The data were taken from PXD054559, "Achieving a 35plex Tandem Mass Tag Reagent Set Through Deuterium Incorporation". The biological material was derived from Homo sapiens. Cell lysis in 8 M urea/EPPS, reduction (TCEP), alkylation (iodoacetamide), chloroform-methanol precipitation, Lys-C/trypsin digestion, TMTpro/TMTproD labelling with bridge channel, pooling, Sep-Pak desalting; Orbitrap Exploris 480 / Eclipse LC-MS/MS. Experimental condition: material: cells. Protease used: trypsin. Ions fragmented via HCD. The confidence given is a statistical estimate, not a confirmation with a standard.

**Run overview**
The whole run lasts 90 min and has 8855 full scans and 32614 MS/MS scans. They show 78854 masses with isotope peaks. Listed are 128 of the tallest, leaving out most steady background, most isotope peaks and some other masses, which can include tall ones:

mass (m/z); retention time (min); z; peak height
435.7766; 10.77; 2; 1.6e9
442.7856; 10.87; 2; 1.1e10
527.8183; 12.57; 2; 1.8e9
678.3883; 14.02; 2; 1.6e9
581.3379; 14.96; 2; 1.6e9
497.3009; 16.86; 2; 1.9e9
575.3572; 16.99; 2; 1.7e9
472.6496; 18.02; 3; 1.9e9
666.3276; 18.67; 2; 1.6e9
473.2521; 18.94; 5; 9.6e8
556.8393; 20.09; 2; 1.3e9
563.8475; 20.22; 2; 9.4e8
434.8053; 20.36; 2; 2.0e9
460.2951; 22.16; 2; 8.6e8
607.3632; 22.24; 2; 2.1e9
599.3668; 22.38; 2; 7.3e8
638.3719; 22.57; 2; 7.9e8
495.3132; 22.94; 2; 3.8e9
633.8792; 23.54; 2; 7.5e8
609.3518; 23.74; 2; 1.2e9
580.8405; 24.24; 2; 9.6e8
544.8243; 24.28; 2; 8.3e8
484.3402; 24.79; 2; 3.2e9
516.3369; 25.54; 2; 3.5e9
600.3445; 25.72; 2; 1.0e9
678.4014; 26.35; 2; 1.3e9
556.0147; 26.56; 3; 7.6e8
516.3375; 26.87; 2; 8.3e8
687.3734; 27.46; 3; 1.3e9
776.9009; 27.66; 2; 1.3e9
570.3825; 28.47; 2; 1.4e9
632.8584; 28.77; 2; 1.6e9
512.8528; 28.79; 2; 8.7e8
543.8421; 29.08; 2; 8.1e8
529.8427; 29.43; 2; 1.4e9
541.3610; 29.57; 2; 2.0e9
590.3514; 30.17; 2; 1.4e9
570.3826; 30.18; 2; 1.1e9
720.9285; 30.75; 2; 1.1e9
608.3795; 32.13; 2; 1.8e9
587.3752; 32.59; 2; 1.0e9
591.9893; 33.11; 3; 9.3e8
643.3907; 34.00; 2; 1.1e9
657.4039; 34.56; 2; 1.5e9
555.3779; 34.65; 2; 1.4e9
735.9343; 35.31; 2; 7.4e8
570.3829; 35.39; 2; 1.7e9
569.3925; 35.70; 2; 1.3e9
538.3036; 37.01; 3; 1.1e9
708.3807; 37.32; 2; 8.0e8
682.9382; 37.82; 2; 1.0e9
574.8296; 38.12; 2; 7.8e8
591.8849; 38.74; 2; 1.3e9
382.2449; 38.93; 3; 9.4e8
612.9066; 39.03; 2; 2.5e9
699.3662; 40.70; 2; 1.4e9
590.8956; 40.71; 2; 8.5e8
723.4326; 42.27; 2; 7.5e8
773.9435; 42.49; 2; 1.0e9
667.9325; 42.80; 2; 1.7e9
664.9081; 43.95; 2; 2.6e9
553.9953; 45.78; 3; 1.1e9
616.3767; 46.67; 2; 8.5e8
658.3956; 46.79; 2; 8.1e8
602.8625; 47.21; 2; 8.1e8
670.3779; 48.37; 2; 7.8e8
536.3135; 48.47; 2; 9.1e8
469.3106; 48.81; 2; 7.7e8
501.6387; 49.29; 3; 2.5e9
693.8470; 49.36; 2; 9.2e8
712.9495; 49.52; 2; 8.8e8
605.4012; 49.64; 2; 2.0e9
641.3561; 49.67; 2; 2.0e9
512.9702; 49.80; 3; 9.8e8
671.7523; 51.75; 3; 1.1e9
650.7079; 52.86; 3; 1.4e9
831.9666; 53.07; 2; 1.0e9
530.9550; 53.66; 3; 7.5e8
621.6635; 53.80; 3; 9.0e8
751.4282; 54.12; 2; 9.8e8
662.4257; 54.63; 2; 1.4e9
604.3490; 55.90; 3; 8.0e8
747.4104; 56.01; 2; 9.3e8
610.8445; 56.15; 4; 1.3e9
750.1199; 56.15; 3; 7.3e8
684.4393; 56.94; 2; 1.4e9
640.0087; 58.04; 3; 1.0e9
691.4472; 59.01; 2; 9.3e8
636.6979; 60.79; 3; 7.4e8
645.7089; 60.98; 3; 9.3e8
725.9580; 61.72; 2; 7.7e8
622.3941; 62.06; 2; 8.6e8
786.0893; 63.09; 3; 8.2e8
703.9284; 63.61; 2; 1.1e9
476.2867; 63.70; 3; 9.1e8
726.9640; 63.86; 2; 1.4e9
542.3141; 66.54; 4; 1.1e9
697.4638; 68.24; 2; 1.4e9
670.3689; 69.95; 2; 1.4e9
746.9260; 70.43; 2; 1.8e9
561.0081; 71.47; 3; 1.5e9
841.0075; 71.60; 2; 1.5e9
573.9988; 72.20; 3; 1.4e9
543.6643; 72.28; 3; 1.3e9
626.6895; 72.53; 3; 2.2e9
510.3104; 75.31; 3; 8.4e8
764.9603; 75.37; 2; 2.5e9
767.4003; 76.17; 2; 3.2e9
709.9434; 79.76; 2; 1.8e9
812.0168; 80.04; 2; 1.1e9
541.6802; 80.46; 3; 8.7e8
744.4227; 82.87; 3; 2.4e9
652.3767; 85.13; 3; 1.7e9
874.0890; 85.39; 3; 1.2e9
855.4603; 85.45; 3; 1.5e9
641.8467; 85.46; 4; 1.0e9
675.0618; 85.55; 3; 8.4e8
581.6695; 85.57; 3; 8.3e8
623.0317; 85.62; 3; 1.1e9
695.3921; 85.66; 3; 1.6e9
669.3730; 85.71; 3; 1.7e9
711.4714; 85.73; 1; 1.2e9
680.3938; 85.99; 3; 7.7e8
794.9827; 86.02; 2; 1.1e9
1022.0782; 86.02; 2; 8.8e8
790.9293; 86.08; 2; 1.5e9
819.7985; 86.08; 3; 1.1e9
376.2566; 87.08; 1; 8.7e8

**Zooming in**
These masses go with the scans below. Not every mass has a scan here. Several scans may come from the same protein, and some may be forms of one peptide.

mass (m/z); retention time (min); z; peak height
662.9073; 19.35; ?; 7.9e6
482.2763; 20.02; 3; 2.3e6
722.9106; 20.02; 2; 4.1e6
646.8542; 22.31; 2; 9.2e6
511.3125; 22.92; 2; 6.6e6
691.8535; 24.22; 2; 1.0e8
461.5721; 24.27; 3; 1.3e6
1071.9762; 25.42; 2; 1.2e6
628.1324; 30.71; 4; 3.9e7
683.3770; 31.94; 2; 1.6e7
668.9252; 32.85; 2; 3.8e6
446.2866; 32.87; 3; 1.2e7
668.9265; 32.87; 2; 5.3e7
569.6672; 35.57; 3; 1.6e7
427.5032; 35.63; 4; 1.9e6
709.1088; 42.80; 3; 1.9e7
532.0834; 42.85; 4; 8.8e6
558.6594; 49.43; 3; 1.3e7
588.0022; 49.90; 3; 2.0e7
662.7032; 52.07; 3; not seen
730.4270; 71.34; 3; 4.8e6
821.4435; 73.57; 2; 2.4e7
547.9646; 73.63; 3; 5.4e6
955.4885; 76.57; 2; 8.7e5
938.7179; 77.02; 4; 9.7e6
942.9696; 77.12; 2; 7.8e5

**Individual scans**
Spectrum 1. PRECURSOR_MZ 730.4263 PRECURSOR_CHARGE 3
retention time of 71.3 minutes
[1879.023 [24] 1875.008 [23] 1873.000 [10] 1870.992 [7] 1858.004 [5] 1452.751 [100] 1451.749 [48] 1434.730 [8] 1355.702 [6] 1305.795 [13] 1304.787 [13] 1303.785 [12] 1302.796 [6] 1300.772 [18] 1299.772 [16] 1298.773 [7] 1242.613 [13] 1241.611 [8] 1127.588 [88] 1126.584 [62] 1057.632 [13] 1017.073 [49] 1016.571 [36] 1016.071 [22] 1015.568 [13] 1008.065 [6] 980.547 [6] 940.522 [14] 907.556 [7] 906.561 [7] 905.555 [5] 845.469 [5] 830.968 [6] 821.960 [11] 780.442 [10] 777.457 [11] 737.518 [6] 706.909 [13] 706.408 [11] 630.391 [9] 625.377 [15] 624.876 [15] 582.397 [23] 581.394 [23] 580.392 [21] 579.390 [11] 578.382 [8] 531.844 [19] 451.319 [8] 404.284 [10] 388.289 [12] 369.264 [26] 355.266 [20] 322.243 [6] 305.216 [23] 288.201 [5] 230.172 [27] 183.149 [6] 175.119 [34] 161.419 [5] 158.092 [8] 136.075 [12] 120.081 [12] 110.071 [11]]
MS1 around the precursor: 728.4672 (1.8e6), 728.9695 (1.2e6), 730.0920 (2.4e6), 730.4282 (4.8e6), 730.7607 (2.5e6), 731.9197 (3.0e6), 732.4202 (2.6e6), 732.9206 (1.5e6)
First choice: (+304.21)-K(+304.21)PLDGEYFTLQIR as its M+1 isotope (prob. 0.99)
Source protein: Cellular tumor antigen p53 (TP53, P04637)
Identified fragments: 175.12 = y_1, 288.20 = y_2, 630.39 = y_5, 777.46 = y_6, 940.52 = y_7, 1126.58 = y_9, 1241.61 = y_10, 1451.75 = y_12, 737.52 = b_1, 369.26 = b_1++, 531.84 = b_4++, 624.88 = b_6++, 706.41 = b_7++, 158.09 = y_1-NH3, 1434.73 = y_12-NH3, 821.96 = b_9-NH3++, 120.08 = imm. F, 136.08 = imm. Y, 305.22 = whole tag, 625.38 = b_6++ iso1, 706.91 = b_7++ iso1, 1127.59 = y_9 iso1, 1242.61 = y_10 iso1, 1452.75 = y_12 iso1

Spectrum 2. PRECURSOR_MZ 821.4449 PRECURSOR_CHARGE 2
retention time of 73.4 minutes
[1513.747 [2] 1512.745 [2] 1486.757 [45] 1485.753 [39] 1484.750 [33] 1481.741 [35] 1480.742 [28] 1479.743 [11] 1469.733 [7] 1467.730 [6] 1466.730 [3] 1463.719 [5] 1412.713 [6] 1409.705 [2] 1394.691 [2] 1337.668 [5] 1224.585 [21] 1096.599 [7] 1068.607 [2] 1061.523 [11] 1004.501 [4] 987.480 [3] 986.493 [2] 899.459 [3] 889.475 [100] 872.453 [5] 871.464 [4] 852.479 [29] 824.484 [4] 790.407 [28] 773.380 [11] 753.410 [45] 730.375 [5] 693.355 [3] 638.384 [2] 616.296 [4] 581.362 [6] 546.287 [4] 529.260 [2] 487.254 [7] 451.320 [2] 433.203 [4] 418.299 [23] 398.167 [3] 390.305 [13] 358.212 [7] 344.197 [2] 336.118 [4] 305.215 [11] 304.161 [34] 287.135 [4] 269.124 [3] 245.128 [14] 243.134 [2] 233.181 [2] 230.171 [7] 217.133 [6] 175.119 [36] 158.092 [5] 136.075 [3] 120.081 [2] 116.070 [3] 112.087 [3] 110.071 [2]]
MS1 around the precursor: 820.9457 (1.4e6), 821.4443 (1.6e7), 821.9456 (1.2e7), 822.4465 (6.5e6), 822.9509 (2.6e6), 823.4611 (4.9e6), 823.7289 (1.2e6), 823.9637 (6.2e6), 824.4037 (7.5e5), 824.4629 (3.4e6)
First choice: (+304.21)-LYGDVPFIEER (prob. 0.99)
Source protein: CTP synthase 2 (CTPS2, Q9NRF8)
Identified fragments: 175.12 = y_1, 304.16 = y_2, 433.20 = y_3, 546.29 = y_4, 693.36 = y_5, 790.41 = y_6, 889.48 = y_7, 1004.50 = y_8, 1061.52 = y_9, 1224.59 = y_10, 418.30 = b_1, 581.36 = b_2, 638.38 = b_3, 753.41 = b_4, 852.48 = b_5, 1096.60 = b_7, 158.09 = y_1-NH3, 287.14 = y_2-NH3, 529.26 = y_4-NH3, 773.38 = y_6-NH3, 871.46 = y_7-H2O, 872.45 = y_7-NH3, 986.49 = y_8-H2O, 987.48 = y_8-NH3, 390.31 = a_1, 824.48 = a_5, 1068.61 = a_7, 217.13 = internal PF-CO, 243.13 = internal IE, 245.13 = internal PF, 336.12 = internal YGD, 344.20 = internal VPF, 358.21 = internal PFI, 487.25 = internal PFIE, 616.30 = internal PFIEE, 112.09 = imm. R-NH3, 120.08 = imm. F, 136.08 = imm. Y, 305.22 = whole tag

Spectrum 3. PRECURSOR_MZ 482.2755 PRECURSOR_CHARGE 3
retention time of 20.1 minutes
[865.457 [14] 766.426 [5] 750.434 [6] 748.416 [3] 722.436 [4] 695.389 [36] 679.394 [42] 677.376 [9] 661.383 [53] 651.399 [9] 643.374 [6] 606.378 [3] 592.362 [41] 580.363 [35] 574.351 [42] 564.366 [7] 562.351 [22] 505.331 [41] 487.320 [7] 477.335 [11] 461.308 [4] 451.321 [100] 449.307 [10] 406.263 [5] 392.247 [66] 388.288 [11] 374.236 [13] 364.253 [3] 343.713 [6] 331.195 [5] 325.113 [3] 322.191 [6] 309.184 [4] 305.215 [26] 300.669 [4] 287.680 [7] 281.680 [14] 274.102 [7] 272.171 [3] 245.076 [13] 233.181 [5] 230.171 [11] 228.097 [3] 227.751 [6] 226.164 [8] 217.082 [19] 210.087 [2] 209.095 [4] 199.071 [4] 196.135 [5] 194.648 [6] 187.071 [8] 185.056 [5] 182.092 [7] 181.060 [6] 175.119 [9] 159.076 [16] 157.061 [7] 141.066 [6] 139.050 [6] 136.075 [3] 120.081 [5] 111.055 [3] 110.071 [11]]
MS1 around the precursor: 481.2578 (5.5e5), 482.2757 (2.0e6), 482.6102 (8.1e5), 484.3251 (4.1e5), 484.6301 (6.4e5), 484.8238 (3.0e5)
First choice: (+304.21)-SLSSADEK(+304.21) (prob. 0.98)
Source protein: Thiosulfate sulfurtransferase/rhodanese-like domain-containing protein 2 (TSTD2, Q5T7W7)
Identified fragments: 451.32 = y_1, 226.16 = y_1++, 580.36 = y_2, 695.39 = y_3, 766.43 = y_4, 392.25 = b_1, 505.33 = b_2, 592.36 = b_3, 679.39 = b_4, 750.43 = b_5, 865.46 = b_6, 562.35 = y_2-H2O, 281.68 = y_2-H2O++, 677.38 = y_3-H2O, 748.42 = y_4-H2O, 487.32 = b_2-H2O, 574.35 = b_3-H2O, 661.38 = b_4-H2O, 364.25 = a_1, 477.34 = a_2, 564.37 = a_3, 651.40 = a_4, 722.44 = a_5, 141.07 = internal SA-H2O, 159.08 = internal SA, 187.07 = internal AD, 217.08 = internal DE-CO, 245.08 = internal DE, 274.10 = internal SAD, 305.22 = whole tag

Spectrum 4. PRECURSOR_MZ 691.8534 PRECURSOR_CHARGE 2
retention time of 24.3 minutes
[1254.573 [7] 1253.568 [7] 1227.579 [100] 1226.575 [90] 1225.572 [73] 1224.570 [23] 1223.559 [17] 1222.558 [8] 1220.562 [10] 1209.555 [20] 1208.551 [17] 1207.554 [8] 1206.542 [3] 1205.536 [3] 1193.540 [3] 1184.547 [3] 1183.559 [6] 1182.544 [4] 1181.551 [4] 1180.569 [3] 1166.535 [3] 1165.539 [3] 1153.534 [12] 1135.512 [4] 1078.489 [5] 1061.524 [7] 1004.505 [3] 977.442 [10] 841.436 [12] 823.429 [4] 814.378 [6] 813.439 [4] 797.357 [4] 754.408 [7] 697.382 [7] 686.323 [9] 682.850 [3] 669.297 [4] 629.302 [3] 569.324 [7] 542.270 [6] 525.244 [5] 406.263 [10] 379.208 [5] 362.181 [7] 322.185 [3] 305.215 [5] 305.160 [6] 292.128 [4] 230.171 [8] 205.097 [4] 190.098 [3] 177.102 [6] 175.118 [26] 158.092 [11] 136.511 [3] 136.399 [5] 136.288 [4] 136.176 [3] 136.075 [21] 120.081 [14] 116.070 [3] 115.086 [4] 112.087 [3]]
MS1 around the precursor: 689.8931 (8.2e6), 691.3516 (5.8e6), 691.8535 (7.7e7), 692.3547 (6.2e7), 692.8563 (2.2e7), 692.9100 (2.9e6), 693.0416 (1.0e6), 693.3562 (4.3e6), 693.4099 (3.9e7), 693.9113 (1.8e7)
First choice: (+304.21)-TYQGSYGFR (prob. 0.99)
Source protein: Cellular tumor antigen p53 (TP53, P04637)
Identified fragments: 175.12 = y_1, 322.19 = y_2, 379.21 = y_3, 542.27 = y_4, 629.30 = y_5, 686.32 = y_6, 814.38 = y_7, 977.44 = y_8, 406.26 = b_1, 569.32 = b_2, 697.38 = b_3, 754.41 = b_4, 841.44 = b_5, 1004.51 = b_6, 1061.52 = b_7, 158.09 = y_1-NH3, 305.16 = y_2-NH3, 362.18 = y_3-NH3, 525.24 = y_4-NH3, 669.30 = y_6-NH3, 797.36 = y_7-NH3, 823.43 = b_5-H2O, 813.44 = a_5, 682.85 = p-H2O++, 112.09 = imm. R-NH3, 120.08 = imm. F, 136.08 = imm. Y, 305.22 = whole tag

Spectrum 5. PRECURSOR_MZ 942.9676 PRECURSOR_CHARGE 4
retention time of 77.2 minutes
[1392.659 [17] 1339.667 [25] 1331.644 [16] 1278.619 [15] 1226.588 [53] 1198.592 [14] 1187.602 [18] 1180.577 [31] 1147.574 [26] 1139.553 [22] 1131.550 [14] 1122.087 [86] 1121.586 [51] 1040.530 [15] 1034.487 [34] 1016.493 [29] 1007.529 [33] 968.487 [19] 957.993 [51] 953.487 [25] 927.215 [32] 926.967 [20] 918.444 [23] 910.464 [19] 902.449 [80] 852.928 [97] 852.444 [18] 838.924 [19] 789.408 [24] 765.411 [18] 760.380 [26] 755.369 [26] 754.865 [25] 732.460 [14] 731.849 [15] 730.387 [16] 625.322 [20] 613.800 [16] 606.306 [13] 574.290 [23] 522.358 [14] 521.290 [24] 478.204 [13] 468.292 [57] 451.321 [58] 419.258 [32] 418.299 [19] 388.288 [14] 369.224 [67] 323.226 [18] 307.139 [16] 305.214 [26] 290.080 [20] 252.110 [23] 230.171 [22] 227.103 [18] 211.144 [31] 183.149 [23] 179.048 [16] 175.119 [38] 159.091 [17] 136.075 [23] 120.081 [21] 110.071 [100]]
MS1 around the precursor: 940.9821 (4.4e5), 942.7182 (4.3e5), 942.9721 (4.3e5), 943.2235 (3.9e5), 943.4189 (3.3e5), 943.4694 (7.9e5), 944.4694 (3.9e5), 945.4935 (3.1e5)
First choice: (+304.21)-DADSTEFRPNAPVPLVIDM(+15.99)PEHNPGNLGGTMR as its M+1 isotope (prob. 0.85)
Source protein: CTP synthase 2 (CTPS2, Q9NRF8)
Identified fragments: 175.12 = y_1, 902.45 = y_9, 1016.49 = y_10, 606.31 = b_3, 1226.59 = b_8, 613.80 = b_8++, 754.87 = b_11++, 852.93 = b_13++, 957.99 = b_15++, 1007.53 = b_16++, 1121.59 = b_18++, 478.20 = internal PEHN, 110.07 = imm. H, 120.08 = imm. F, 305.21 = whole tag, 755.37 = b_11++ iso1, 1122.09 = b_18++ iso1

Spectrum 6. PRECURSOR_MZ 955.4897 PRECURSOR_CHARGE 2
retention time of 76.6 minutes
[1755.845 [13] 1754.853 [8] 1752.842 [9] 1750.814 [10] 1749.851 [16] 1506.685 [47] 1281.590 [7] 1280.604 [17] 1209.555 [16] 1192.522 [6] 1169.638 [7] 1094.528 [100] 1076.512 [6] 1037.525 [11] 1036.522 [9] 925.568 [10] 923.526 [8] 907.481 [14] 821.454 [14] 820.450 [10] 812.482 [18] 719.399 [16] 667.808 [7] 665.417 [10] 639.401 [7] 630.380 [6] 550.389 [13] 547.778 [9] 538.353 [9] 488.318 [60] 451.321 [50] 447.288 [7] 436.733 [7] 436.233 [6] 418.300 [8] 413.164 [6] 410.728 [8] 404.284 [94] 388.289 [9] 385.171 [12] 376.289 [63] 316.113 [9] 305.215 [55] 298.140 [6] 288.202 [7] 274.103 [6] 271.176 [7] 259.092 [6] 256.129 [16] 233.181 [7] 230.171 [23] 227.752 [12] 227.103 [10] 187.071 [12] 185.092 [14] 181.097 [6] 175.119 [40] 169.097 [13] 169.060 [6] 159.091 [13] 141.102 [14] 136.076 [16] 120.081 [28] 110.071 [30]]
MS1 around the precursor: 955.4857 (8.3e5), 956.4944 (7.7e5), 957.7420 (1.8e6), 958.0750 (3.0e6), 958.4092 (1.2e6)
First choice: (+304.21)-VPEAN(+0.98)SSWMDTVIR (prob. 0.99)
Source protein: Dihydrolipoyllysine-residue acetyltransferase component of pyruvate dehydrogenase complex, mitochondrial (DLAT, P10515)
Identified fragments: 175.12 = y_1, 288.20 = y_2, 488.32 = y_4, 1094.53 = y_9, 1209.56 = y_10, 1506.69 = y_13, 404.28 = b_1, 630.38 = b_3, 271.18 = y_2-NH3, 1076.51 = y_9-H2O, 1192.52 = y_10-NH3, 376.29 = a_1, 187.07 = internal AN(+0.98), 227.10 = internal PE, 274.10 = internal AN(+0.98)S, 298.14 = internal PEA, 316.11 = internal EAN(+0.98), 413.16 = internal PEAN(+0.98), 159.09 = imm. W, 305.22 = whole tag

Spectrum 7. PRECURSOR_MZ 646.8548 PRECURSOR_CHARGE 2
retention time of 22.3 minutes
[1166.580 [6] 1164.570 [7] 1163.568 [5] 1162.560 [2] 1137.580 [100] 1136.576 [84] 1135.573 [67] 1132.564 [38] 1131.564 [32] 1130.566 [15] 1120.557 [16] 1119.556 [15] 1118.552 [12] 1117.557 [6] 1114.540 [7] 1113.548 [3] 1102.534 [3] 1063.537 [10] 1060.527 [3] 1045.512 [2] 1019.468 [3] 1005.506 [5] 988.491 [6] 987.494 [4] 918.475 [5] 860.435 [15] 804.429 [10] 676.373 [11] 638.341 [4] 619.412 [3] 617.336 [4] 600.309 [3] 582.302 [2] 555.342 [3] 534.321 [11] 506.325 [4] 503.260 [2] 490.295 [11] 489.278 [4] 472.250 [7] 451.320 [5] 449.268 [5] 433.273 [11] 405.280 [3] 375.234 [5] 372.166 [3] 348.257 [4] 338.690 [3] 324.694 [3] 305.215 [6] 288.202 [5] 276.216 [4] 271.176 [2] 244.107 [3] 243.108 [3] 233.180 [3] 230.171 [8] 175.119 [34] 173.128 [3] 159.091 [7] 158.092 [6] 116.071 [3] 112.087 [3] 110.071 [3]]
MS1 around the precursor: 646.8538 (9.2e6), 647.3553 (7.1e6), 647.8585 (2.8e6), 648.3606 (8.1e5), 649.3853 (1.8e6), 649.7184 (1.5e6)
First choice: (+304.21)-QGWQNSIR (prob. 0.99)
Source protein: Forkhead box protein L1 (FOXL1, Q12952) (or a close relative)
Identified fragments: 175.12 = y_1, 288.20 = y_2, 375.23 = y_3, 489.28 = y_4, 617.34 = y_5, 860.44 = y_7, 433.27 = b_1, 490.30 = b_2, 676.37 = b_3, 804.43 = b_4, 918.48 = b_5, 1005.51 = b_6, 158.09 = y_1-NH3, 271.18 = y_2-NH3, 472.25 = y_4-NH3, 600.31 = y_5-NH3, 987.49 = b_6-H2O, 405.28 = a_1, 638.34 = p-NH3++, 372.17 = internal GWQ, 112.09 = imm. R-NH3, 159.09 = imm. W, 305.22 = whole tag

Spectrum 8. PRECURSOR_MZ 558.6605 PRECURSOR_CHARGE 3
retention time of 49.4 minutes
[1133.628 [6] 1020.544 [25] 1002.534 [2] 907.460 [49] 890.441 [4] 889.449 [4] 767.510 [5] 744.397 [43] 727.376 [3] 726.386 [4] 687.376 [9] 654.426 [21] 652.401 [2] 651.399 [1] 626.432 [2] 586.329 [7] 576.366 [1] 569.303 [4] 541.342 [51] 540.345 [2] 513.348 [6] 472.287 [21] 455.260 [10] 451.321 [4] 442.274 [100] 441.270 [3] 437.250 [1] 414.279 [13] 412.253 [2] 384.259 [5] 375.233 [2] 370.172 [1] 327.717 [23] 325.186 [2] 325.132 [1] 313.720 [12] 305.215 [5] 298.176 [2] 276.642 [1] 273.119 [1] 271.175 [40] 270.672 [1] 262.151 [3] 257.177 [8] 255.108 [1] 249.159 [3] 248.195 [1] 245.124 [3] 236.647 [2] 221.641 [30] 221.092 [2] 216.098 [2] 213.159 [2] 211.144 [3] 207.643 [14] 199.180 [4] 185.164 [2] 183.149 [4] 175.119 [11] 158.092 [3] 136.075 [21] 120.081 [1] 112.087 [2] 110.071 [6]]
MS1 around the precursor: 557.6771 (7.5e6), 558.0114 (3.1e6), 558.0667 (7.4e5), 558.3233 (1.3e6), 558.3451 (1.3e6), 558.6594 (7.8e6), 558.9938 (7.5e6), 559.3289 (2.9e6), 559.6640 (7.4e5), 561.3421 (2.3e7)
First choice: (+304.21)-HVLLYGTNPLSR (prob. 0.99)
Source protein: Histone deacetylase 7 (HDAC7, Q8WUI4)
Identified fragments: 175.12 = y_1, 262.15 = y_2, 375.23 = y_3, 472.29 = y_4, 236.65 = y_4++, 586.33 = y_5, 687.38 = y_6, 744.40 = y_7, 907.46 = y_8, 1020.54 = y_9, 1133.63 = y_10, 442.27 = b_1, 221.64 = b_1++, 541.34 = b_2, 271.18 = b_2++, 654.43 = b_3, 327.72 = b_3++, 767.51 = b_4, 384.26 = b_4++, 158.09 = y_1-NH3, 245.12 = y_2-NH3, 455.26 = y_4-NH3, 569.30 = y_5-NH3, 726.39 = y_7-H2O, 727.38 = y_7-NH3, 889.45 = y_8-H2O, 890.44 = y_8-NH3, 1002.53 = y_9-H2O, 414.28 = a_1, 513.35 = a_2, 626.43 = a_3, 183.15 = internal PL-CO, 185.16 = internal VL-CO, 211.14 = internal PL, 213.16 = internal VL, 216.10 = internal TN, 221.09 = internal YG, 255.11 = internal GTN-H2O, 273.12 = internal GTN, 298.18 = internal PLS, 325.19 = internal NPL, 370.17 = internal GTNP, 110.07 = imm. H, 112.09 = imm. R-NH3, 136.08 = imm. Y, 305.22 = whole tag

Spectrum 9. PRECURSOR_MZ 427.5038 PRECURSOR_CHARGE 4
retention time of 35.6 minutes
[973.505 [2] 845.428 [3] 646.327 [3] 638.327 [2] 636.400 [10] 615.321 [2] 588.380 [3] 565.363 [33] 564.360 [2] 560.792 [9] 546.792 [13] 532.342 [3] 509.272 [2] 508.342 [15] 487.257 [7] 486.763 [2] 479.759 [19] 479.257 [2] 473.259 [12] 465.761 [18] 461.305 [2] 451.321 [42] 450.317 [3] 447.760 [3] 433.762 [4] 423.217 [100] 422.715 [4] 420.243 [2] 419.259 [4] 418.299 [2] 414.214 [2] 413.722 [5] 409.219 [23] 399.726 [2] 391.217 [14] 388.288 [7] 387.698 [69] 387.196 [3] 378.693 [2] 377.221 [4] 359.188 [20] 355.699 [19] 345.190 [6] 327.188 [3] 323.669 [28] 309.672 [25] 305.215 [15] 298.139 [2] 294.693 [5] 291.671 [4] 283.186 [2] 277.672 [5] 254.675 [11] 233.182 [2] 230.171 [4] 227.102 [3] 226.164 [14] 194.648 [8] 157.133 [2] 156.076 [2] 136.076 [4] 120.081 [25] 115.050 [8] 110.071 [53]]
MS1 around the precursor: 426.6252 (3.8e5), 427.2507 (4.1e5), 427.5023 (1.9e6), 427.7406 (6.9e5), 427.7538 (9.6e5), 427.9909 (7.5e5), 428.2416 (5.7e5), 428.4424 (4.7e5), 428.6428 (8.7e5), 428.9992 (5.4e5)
First choice: (+304.21)-M(+15.99)GHAGAIIAGGK(+304.21) (prob. 0.99)
Source protein: Succinate--CoA ligase [ADP/GDP-forming] subunit alpha, mitochondrial (SUCLG1, P53597)
Identified fragments: 451.32 = y_1, 226.16 = y_1++, 508.34 = y_2, 254.68 = y_2++, 565.36 = y_3, 283.19 = y_3++, 636.40 = y_4, 509.27 = b_2, 646.33 = b_3, 323.67 = b_3++, 359.19 = b_4++, 387.70 = b_5++, 845.43 = b_6, 423.22 = b_6++, 479.76 = b_7++, 378.69 = b_5-H2O++, 414.21 = b_6-H2O++, 115.05 = internal GG, 110.07 = imm. H, 305.22 = whole tag

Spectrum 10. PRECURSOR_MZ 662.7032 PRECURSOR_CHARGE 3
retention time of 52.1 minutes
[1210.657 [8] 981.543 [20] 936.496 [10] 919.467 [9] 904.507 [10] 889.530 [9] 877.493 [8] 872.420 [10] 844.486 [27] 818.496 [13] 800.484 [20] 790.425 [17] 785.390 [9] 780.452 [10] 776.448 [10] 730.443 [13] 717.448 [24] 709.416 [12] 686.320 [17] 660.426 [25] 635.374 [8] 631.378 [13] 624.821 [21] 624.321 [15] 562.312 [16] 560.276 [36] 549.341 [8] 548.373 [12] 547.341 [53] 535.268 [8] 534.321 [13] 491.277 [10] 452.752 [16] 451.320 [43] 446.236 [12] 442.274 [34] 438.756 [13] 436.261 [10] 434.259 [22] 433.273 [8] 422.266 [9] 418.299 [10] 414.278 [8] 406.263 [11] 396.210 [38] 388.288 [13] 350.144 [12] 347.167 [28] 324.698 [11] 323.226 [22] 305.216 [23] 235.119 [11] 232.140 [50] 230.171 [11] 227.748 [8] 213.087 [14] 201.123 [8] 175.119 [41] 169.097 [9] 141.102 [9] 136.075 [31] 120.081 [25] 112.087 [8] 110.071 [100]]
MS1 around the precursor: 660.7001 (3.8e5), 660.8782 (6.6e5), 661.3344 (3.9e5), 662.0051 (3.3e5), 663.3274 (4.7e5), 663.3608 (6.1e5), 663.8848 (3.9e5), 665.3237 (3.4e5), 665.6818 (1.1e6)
First choice: (+304.21)-TAGEITQHNVTELLR (prob. 0.99)
Source protein: Isoform 5 of Dynein axonemal assembly factor 3 (DNAAF3, Q8N9W5-7) (or a close relative)
Identified fragments: 175.12 = y_1, 631.38 = y_5, 730.44 = y_6, 844.49 = y_7, 981.54 = y_8, 491.28 = y_8++, 1210.66 = y_10, 406.26 = b_1, 534.32 = b_3, 776.45 = b_5, 877.49 = b_6, 110.07 = imm. H, 112.09 = imm. R-NH3, 305.22 = whole tag

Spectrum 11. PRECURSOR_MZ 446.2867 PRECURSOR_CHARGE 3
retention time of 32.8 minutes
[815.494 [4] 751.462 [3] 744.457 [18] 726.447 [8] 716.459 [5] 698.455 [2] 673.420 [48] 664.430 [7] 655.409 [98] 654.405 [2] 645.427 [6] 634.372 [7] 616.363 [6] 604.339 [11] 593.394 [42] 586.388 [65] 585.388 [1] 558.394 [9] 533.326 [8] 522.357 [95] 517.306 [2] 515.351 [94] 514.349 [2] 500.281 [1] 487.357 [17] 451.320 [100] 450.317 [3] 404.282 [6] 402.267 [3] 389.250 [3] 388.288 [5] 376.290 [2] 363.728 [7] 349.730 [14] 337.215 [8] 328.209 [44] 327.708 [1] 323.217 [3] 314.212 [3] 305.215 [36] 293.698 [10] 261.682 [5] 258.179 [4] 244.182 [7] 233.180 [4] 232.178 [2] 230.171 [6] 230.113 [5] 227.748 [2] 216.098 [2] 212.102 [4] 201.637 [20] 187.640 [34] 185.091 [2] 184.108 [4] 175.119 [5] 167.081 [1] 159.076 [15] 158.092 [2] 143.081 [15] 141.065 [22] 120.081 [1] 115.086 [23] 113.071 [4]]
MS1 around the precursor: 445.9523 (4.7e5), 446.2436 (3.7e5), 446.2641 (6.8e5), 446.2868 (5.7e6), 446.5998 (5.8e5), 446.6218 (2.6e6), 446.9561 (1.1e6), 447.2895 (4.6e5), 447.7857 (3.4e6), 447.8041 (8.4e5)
First choice: (+304.21)-PLASAAAK(+304.21) (prob. 0.99)
Source protein: Transportin-3 (TNPO3, Q9Y5L0)
Identified fragments: 451.32 = y_1, 522.36 = y_2, 261.68 = y_2++, 593.39 = y_3, 664.43 = y_4, 751.46 = y_5, 402.27 = b_1, 515.35 = b_2, 586.39 = b_3, 673.42 = b_4, 744.46 = b_5, 815.49 = b_6, 655.41 = b_4-H2O, 726.45 = b_5-H2O, 487.36 = a_2, 558.39 = a_3, 645.43 = a_4, 716.46 = a_5, 115.09 = internal AA-CO, 141.07 = internal AS-H2O, 143.08 = internal AA, 159.08 = internal AS, 212.10 = internal ASA-H2O, 230.11 = internal ASA, 305.22 = whole tag

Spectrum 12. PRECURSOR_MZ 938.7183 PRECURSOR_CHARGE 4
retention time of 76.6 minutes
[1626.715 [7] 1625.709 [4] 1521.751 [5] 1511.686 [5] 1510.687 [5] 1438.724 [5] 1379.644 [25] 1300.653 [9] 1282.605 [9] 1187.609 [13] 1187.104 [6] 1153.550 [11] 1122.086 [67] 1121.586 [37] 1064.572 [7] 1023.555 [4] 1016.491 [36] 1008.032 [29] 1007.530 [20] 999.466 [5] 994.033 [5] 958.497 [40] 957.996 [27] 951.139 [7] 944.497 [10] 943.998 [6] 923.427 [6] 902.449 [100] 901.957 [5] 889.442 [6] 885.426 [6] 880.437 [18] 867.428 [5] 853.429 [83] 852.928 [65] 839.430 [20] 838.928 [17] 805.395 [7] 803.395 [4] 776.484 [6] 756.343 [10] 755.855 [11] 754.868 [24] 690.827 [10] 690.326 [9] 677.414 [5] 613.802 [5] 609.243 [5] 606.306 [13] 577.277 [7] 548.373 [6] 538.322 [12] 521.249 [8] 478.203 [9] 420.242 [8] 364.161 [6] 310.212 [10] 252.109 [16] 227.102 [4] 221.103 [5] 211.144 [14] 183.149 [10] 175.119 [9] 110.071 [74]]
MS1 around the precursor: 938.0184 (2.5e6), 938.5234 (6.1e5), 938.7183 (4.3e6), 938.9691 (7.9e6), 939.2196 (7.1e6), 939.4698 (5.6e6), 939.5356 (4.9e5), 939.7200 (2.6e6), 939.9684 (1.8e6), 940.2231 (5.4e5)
First choice: (+304.21)-DADSTEFRPNAPVPLVIDMPEHNPGNLGGTMR (prob. 0.99)
Source protein: CTP synthase 2 (CTPS2, Q9NRF8)
Identified fragments: 175.12 = y_1, 521.25 = y_5, 805.40 = y_8, 902.45 = y_9, 1016.49 = y_10, 1153.55 = y_11, 577.28 = y_11++, 1379.64 = y_13, 690.33 = y_13++, 1510.69 = y_14, 1625.71 = y_15, 420.24 = b_1, 606.31 = b_3, 923.43 = b_6, 613.80 = b_8++, 754.87 = b_11++, 803.40 = b_12++, 852.93 = b_13++, 958.00 = b_15++, 1007.53 = b_16++, 1121.59 = b_18++, 1187.10 = b_19++, 885.43 = y_9-NH3, 999.47 = y_10-NH3, 1521.75 = y_28-NH3++, 183.15 = internal PL-CO, 211.14 = internal PL, 227.10 = internal PE, 252.11 = internal HN, 310.21 = internal VPL, 364.16 = internal PEH, 478.20 = internal PEHN, 538.32 = internal PLVID, 110.07 = imm. H, 690.83 = y_13++ iso1, 853.43 = b_13++ iso1, 958.50 = b_15++ iso1, 1008.03 = b_16++ iso1, 1122.09 = b_18++ iso1, 1187.61 = b_19++ iso1, 1511.69 = y_14 iso1, 1626.72 = y_15 iso1

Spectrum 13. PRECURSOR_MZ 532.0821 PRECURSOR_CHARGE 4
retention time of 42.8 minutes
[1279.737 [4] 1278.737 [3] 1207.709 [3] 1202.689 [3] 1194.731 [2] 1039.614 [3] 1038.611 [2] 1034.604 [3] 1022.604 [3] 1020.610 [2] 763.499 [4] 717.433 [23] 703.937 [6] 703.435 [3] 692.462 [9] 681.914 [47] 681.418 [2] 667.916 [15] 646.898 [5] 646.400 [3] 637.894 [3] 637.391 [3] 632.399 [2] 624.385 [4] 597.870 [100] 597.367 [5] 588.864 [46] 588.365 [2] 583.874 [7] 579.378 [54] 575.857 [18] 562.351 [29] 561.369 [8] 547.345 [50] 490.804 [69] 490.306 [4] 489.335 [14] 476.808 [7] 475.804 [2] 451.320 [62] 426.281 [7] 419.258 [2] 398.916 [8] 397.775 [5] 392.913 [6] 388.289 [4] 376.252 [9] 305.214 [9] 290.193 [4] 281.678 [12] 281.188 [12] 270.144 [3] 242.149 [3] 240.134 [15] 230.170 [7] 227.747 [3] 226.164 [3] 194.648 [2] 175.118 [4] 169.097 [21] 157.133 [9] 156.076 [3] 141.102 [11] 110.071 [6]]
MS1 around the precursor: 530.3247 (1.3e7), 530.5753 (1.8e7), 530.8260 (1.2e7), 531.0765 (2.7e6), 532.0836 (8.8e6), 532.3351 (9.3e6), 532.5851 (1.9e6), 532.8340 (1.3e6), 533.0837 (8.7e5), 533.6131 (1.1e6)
First choice: (+304.21)-GK(+304.21)GEITPAAIQK(+304.21) (prob. 0.99)
Source protein: Protein SSXT (SS18, Q15532)
Identified fragments: 451.32 = y_1, 226.16 = y_1++, 579.38 = y_2, 290.19 = y_2++, 692.46 = y_3, 763.50 = y_4, 397.78 = b_2++, 426.28 = b_3++, 490.80 = b_4++, 547.35 = b_5++, 1194.73 = b_6, 597.87 = b_6++, 646.40 = b_7++, 681.91 = b_8++, 717.43 = b_9++, 561.37 = y_2-H2O, 562.35 = y_2-NH3, 281.68 = y_2-NH3++, 588.86 = b_6-H2O++, 637.39 = b_7-H2O++, 141.10 = internal PA-CO, 169.10 = internal PA, 240.13 = internal PAA, 242.15 = internal IQ, 270.14 = internal TPA, 305.21 = whole tag, 637.89 = b_7-H2O++ iso1, 646.90 = b_7++ iso1

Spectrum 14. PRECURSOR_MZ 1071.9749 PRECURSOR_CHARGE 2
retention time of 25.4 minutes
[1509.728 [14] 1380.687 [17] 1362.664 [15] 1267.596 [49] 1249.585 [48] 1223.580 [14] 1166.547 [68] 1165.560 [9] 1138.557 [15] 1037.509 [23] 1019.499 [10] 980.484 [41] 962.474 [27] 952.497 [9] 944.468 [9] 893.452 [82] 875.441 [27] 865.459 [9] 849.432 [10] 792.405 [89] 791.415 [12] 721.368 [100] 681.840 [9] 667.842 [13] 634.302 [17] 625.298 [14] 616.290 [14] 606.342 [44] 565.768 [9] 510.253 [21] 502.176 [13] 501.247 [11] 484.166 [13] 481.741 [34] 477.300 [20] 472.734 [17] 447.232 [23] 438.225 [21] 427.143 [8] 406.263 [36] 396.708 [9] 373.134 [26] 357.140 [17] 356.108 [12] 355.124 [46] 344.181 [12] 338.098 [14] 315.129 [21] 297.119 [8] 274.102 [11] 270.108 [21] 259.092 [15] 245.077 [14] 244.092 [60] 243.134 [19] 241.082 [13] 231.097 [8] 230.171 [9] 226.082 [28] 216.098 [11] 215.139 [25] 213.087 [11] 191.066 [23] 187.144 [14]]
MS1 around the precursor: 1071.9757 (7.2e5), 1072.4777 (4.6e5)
First choice: unknown

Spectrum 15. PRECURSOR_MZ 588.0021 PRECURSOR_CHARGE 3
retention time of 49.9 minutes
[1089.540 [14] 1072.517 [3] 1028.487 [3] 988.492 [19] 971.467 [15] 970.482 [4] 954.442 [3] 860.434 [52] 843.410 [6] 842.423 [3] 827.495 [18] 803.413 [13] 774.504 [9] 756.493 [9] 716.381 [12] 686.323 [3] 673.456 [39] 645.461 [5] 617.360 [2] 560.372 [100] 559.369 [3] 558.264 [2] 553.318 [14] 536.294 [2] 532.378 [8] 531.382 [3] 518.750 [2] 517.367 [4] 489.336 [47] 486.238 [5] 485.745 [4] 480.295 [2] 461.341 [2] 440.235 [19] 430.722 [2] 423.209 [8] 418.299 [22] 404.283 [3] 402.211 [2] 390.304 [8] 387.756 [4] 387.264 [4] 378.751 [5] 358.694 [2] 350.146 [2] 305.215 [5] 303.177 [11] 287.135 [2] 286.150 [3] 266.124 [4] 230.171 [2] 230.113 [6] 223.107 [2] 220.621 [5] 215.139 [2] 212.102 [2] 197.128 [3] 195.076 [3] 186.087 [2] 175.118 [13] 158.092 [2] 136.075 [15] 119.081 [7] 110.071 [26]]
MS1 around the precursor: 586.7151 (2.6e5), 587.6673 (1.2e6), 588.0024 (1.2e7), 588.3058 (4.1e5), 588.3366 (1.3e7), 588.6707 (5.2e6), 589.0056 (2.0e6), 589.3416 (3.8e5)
First choice: (+304.21)-LAALTQGSYLHQR (prob. 0.99)
Source protein: Telomere length regulation protein TEL2 homolog (TELO2, Q9Y4R8)
Identified fragments: 175.12 = y_1, 303.18 = y_2, 440.24 = y_3, 220.62 = y_3++, 553.32 = y_4, 716.38 = y_5, 358.69 = y_5++, 803.41 = y_6, 402.21 = y_6++, 860.43 = y_7, 430.72 = y_7++, 988.49 = y_8, 1089.54 = y_9, 418.30 = b_1, 489.34 = b_2, 560.37 = b_3, 673.46 = b_4, 774.50 = b_5, 158.09 = y_1-NH3, 286.15 = y_2-NH3, 423.21 = y_3-NH3, 536.29 = y_4-NH3, 842.42 = y_7-H2O, 843.41 = y_7-NH3, 970.48 = y_8-H2O, 971.47 = y_8-NH3, 485.75 = y_8-H2O++, 486.24 = y_8-NH3++, 1072.52 = y_9-NH3, 756.49 = b_5-H2O, 390.30 = a_1, 461.34 = a_2, 532.38 = a_3, 645.46 = a_4, 186.09 = internal QG, 197.13 = internal LT-H2O, 212.10 = internal TQ-H2O, 215.14 = internal LT, 230.11 = internal TQ, 266.12 = internal HQ, 287.14 = internal TQG, 110.07 = imm. H, 136.08 = imm. Y, 305.22 = whole tag

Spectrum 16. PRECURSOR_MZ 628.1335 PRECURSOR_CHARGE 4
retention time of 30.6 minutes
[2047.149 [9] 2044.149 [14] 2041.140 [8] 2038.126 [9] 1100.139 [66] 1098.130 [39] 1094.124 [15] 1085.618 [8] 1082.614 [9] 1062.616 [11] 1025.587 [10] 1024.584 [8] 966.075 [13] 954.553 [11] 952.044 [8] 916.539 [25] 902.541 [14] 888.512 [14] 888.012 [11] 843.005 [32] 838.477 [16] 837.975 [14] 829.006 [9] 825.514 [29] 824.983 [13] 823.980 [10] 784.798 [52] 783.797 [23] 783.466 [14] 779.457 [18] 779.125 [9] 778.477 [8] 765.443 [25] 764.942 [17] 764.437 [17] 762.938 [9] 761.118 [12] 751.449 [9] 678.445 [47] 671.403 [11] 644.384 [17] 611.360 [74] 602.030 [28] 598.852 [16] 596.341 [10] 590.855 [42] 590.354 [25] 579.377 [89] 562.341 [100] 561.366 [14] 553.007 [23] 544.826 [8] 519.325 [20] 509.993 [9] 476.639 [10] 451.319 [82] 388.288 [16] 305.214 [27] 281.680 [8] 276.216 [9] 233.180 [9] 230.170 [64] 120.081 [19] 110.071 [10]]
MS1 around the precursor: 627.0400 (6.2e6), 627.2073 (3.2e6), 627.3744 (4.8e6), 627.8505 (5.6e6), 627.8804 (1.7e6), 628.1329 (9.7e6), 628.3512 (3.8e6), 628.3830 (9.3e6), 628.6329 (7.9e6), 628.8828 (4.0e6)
First choice: (+304.21)-K(+304.21)K(+304.21)EEQEFVQK(+304.21) (prob. 0.99)
Source protein: a variant or close relative of STE20-like serine/threonine-protein kinase (SLK, Q9H2G2)
Identified fragments: 451.32 = y_1, 579.38 = y_2, 678.45 = y_3, 825.51 = y_4, 954.55 = y_5, 1082.61 = y_6, 476.64 = b_4+++, 778.48 = b_5++, 519.33 = b_5+++, 843.01 = b_6++, 562.34 = b_6+++, 916.54 = b_7++, 611.36 = b_7+++, 966.08 = b_8++, 644.38 = b_8+++, 561.37 = y_2-H2O, 281.68 = y_2-NH3++, 120.08 = imm. F, 305.21 = whole tag

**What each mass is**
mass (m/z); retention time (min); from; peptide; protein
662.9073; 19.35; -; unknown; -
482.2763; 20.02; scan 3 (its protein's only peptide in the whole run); (+304.21)-SLSSADEK(+304.21); TSTD2 (rests on one peptide)
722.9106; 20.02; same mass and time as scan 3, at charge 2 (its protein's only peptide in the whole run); (+304.21)-SLSSADEK(+304.21); TSTD2 (rests on one peptide)
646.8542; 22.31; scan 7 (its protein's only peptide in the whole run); (+304.21)-QGWQNSIR; FOXL1 (or a close relative) (rests on one peptide)
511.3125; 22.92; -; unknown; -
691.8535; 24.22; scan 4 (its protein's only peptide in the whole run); (+304.21)-TYQGSYGFR; TP53 (rests on one peptide)
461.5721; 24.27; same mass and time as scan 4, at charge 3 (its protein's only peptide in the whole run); (+304.21)-TYQGSYGFR; TP53 (rests on one peptide)
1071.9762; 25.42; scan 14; unknown; -
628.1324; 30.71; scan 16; (+304.21)-K(+304.21)K(+304.21)EEQEFVQK(+304.21); a variant or close relative of SLK
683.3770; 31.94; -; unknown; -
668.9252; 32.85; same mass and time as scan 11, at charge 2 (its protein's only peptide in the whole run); (+304.21)-PLASAAAK(+304.21); TNPO3 (rests on one peptide)
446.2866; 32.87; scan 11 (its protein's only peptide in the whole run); (+304.21)-PLASAAAK(+304.21); TNPO3 (rests on one peptide)
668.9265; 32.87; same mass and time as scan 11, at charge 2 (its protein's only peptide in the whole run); (+304.21)-PLASAAAK(+304.21); TNPO3 (rests on one peptide)
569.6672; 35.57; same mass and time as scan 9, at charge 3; (+304.21)-M(+15.99)GHAGAIIAGGK(+304.21); SUCLG1
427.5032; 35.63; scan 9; (+304.21)-M(+15.99)GHAGAIIAGGK(+304.21); SUCLG1
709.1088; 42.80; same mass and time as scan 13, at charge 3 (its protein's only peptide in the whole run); (+304.21)-GK(+304.21)GEITPAAIQK(+304.21); SS18 (rests on one peptide)
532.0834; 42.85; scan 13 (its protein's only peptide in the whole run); (+304.21)-GK(+304.21)GEITPAAIQK(+304.21); SS18 (rests on one peptide)
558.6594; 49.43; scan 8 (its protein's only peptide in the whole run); (+304.21)-HVLLYGTNPLSR; HDAC7 (rests on one peptide)
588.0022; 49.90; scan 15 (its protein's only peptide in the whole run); (+304.21)-LAALTQGSYLHQR; TELO2 (rests on one peptide)
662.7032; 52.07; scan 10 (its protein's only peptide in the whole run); (+304.21)-TAGEITQHNVTELLR; DNAAF3 (or a close relative) (rests on one peptide)
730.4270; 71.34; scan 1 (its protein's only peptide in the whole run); (+304.21)-K(+304.21)PLDGEYFTLQIR as its M+1 isotope; TP53 (rests on one peptide)
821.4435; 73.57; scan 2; (+304.21)-LYGDVPFIEER; CTPS2
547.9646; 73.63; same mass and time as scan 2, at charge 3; (+304.21)-LYGDVPFIEER; CTPS2
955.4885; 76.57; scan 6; (+304.21)-VPEAN(+0.98)SSWMDTVIR; DLAT
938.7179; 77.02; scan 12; (+304.21)-DADSTEFRPNAPVPLVIDMPEHNPGNLGGTMR; CTPS2
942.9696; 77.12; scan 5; (+304.21)-DADSTEFRPNAPVPLVIDM(+15.99)PEHNPGNLGGTMR as its M+1 isotope; CTPS2

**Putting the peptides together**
- Scans 1 and 4: 2 peptides of Cellular tumor antigen p53 (TP53, P04637). These scans cover residues 102-110 and 321-333 of its 393 residues.
- Scans 2, 5 and 12: 2 peptides of CTP synthase 2 (CTPS2, Q9NRF8). These scans cover residues 418-449 and 467-477 of its 586 residues.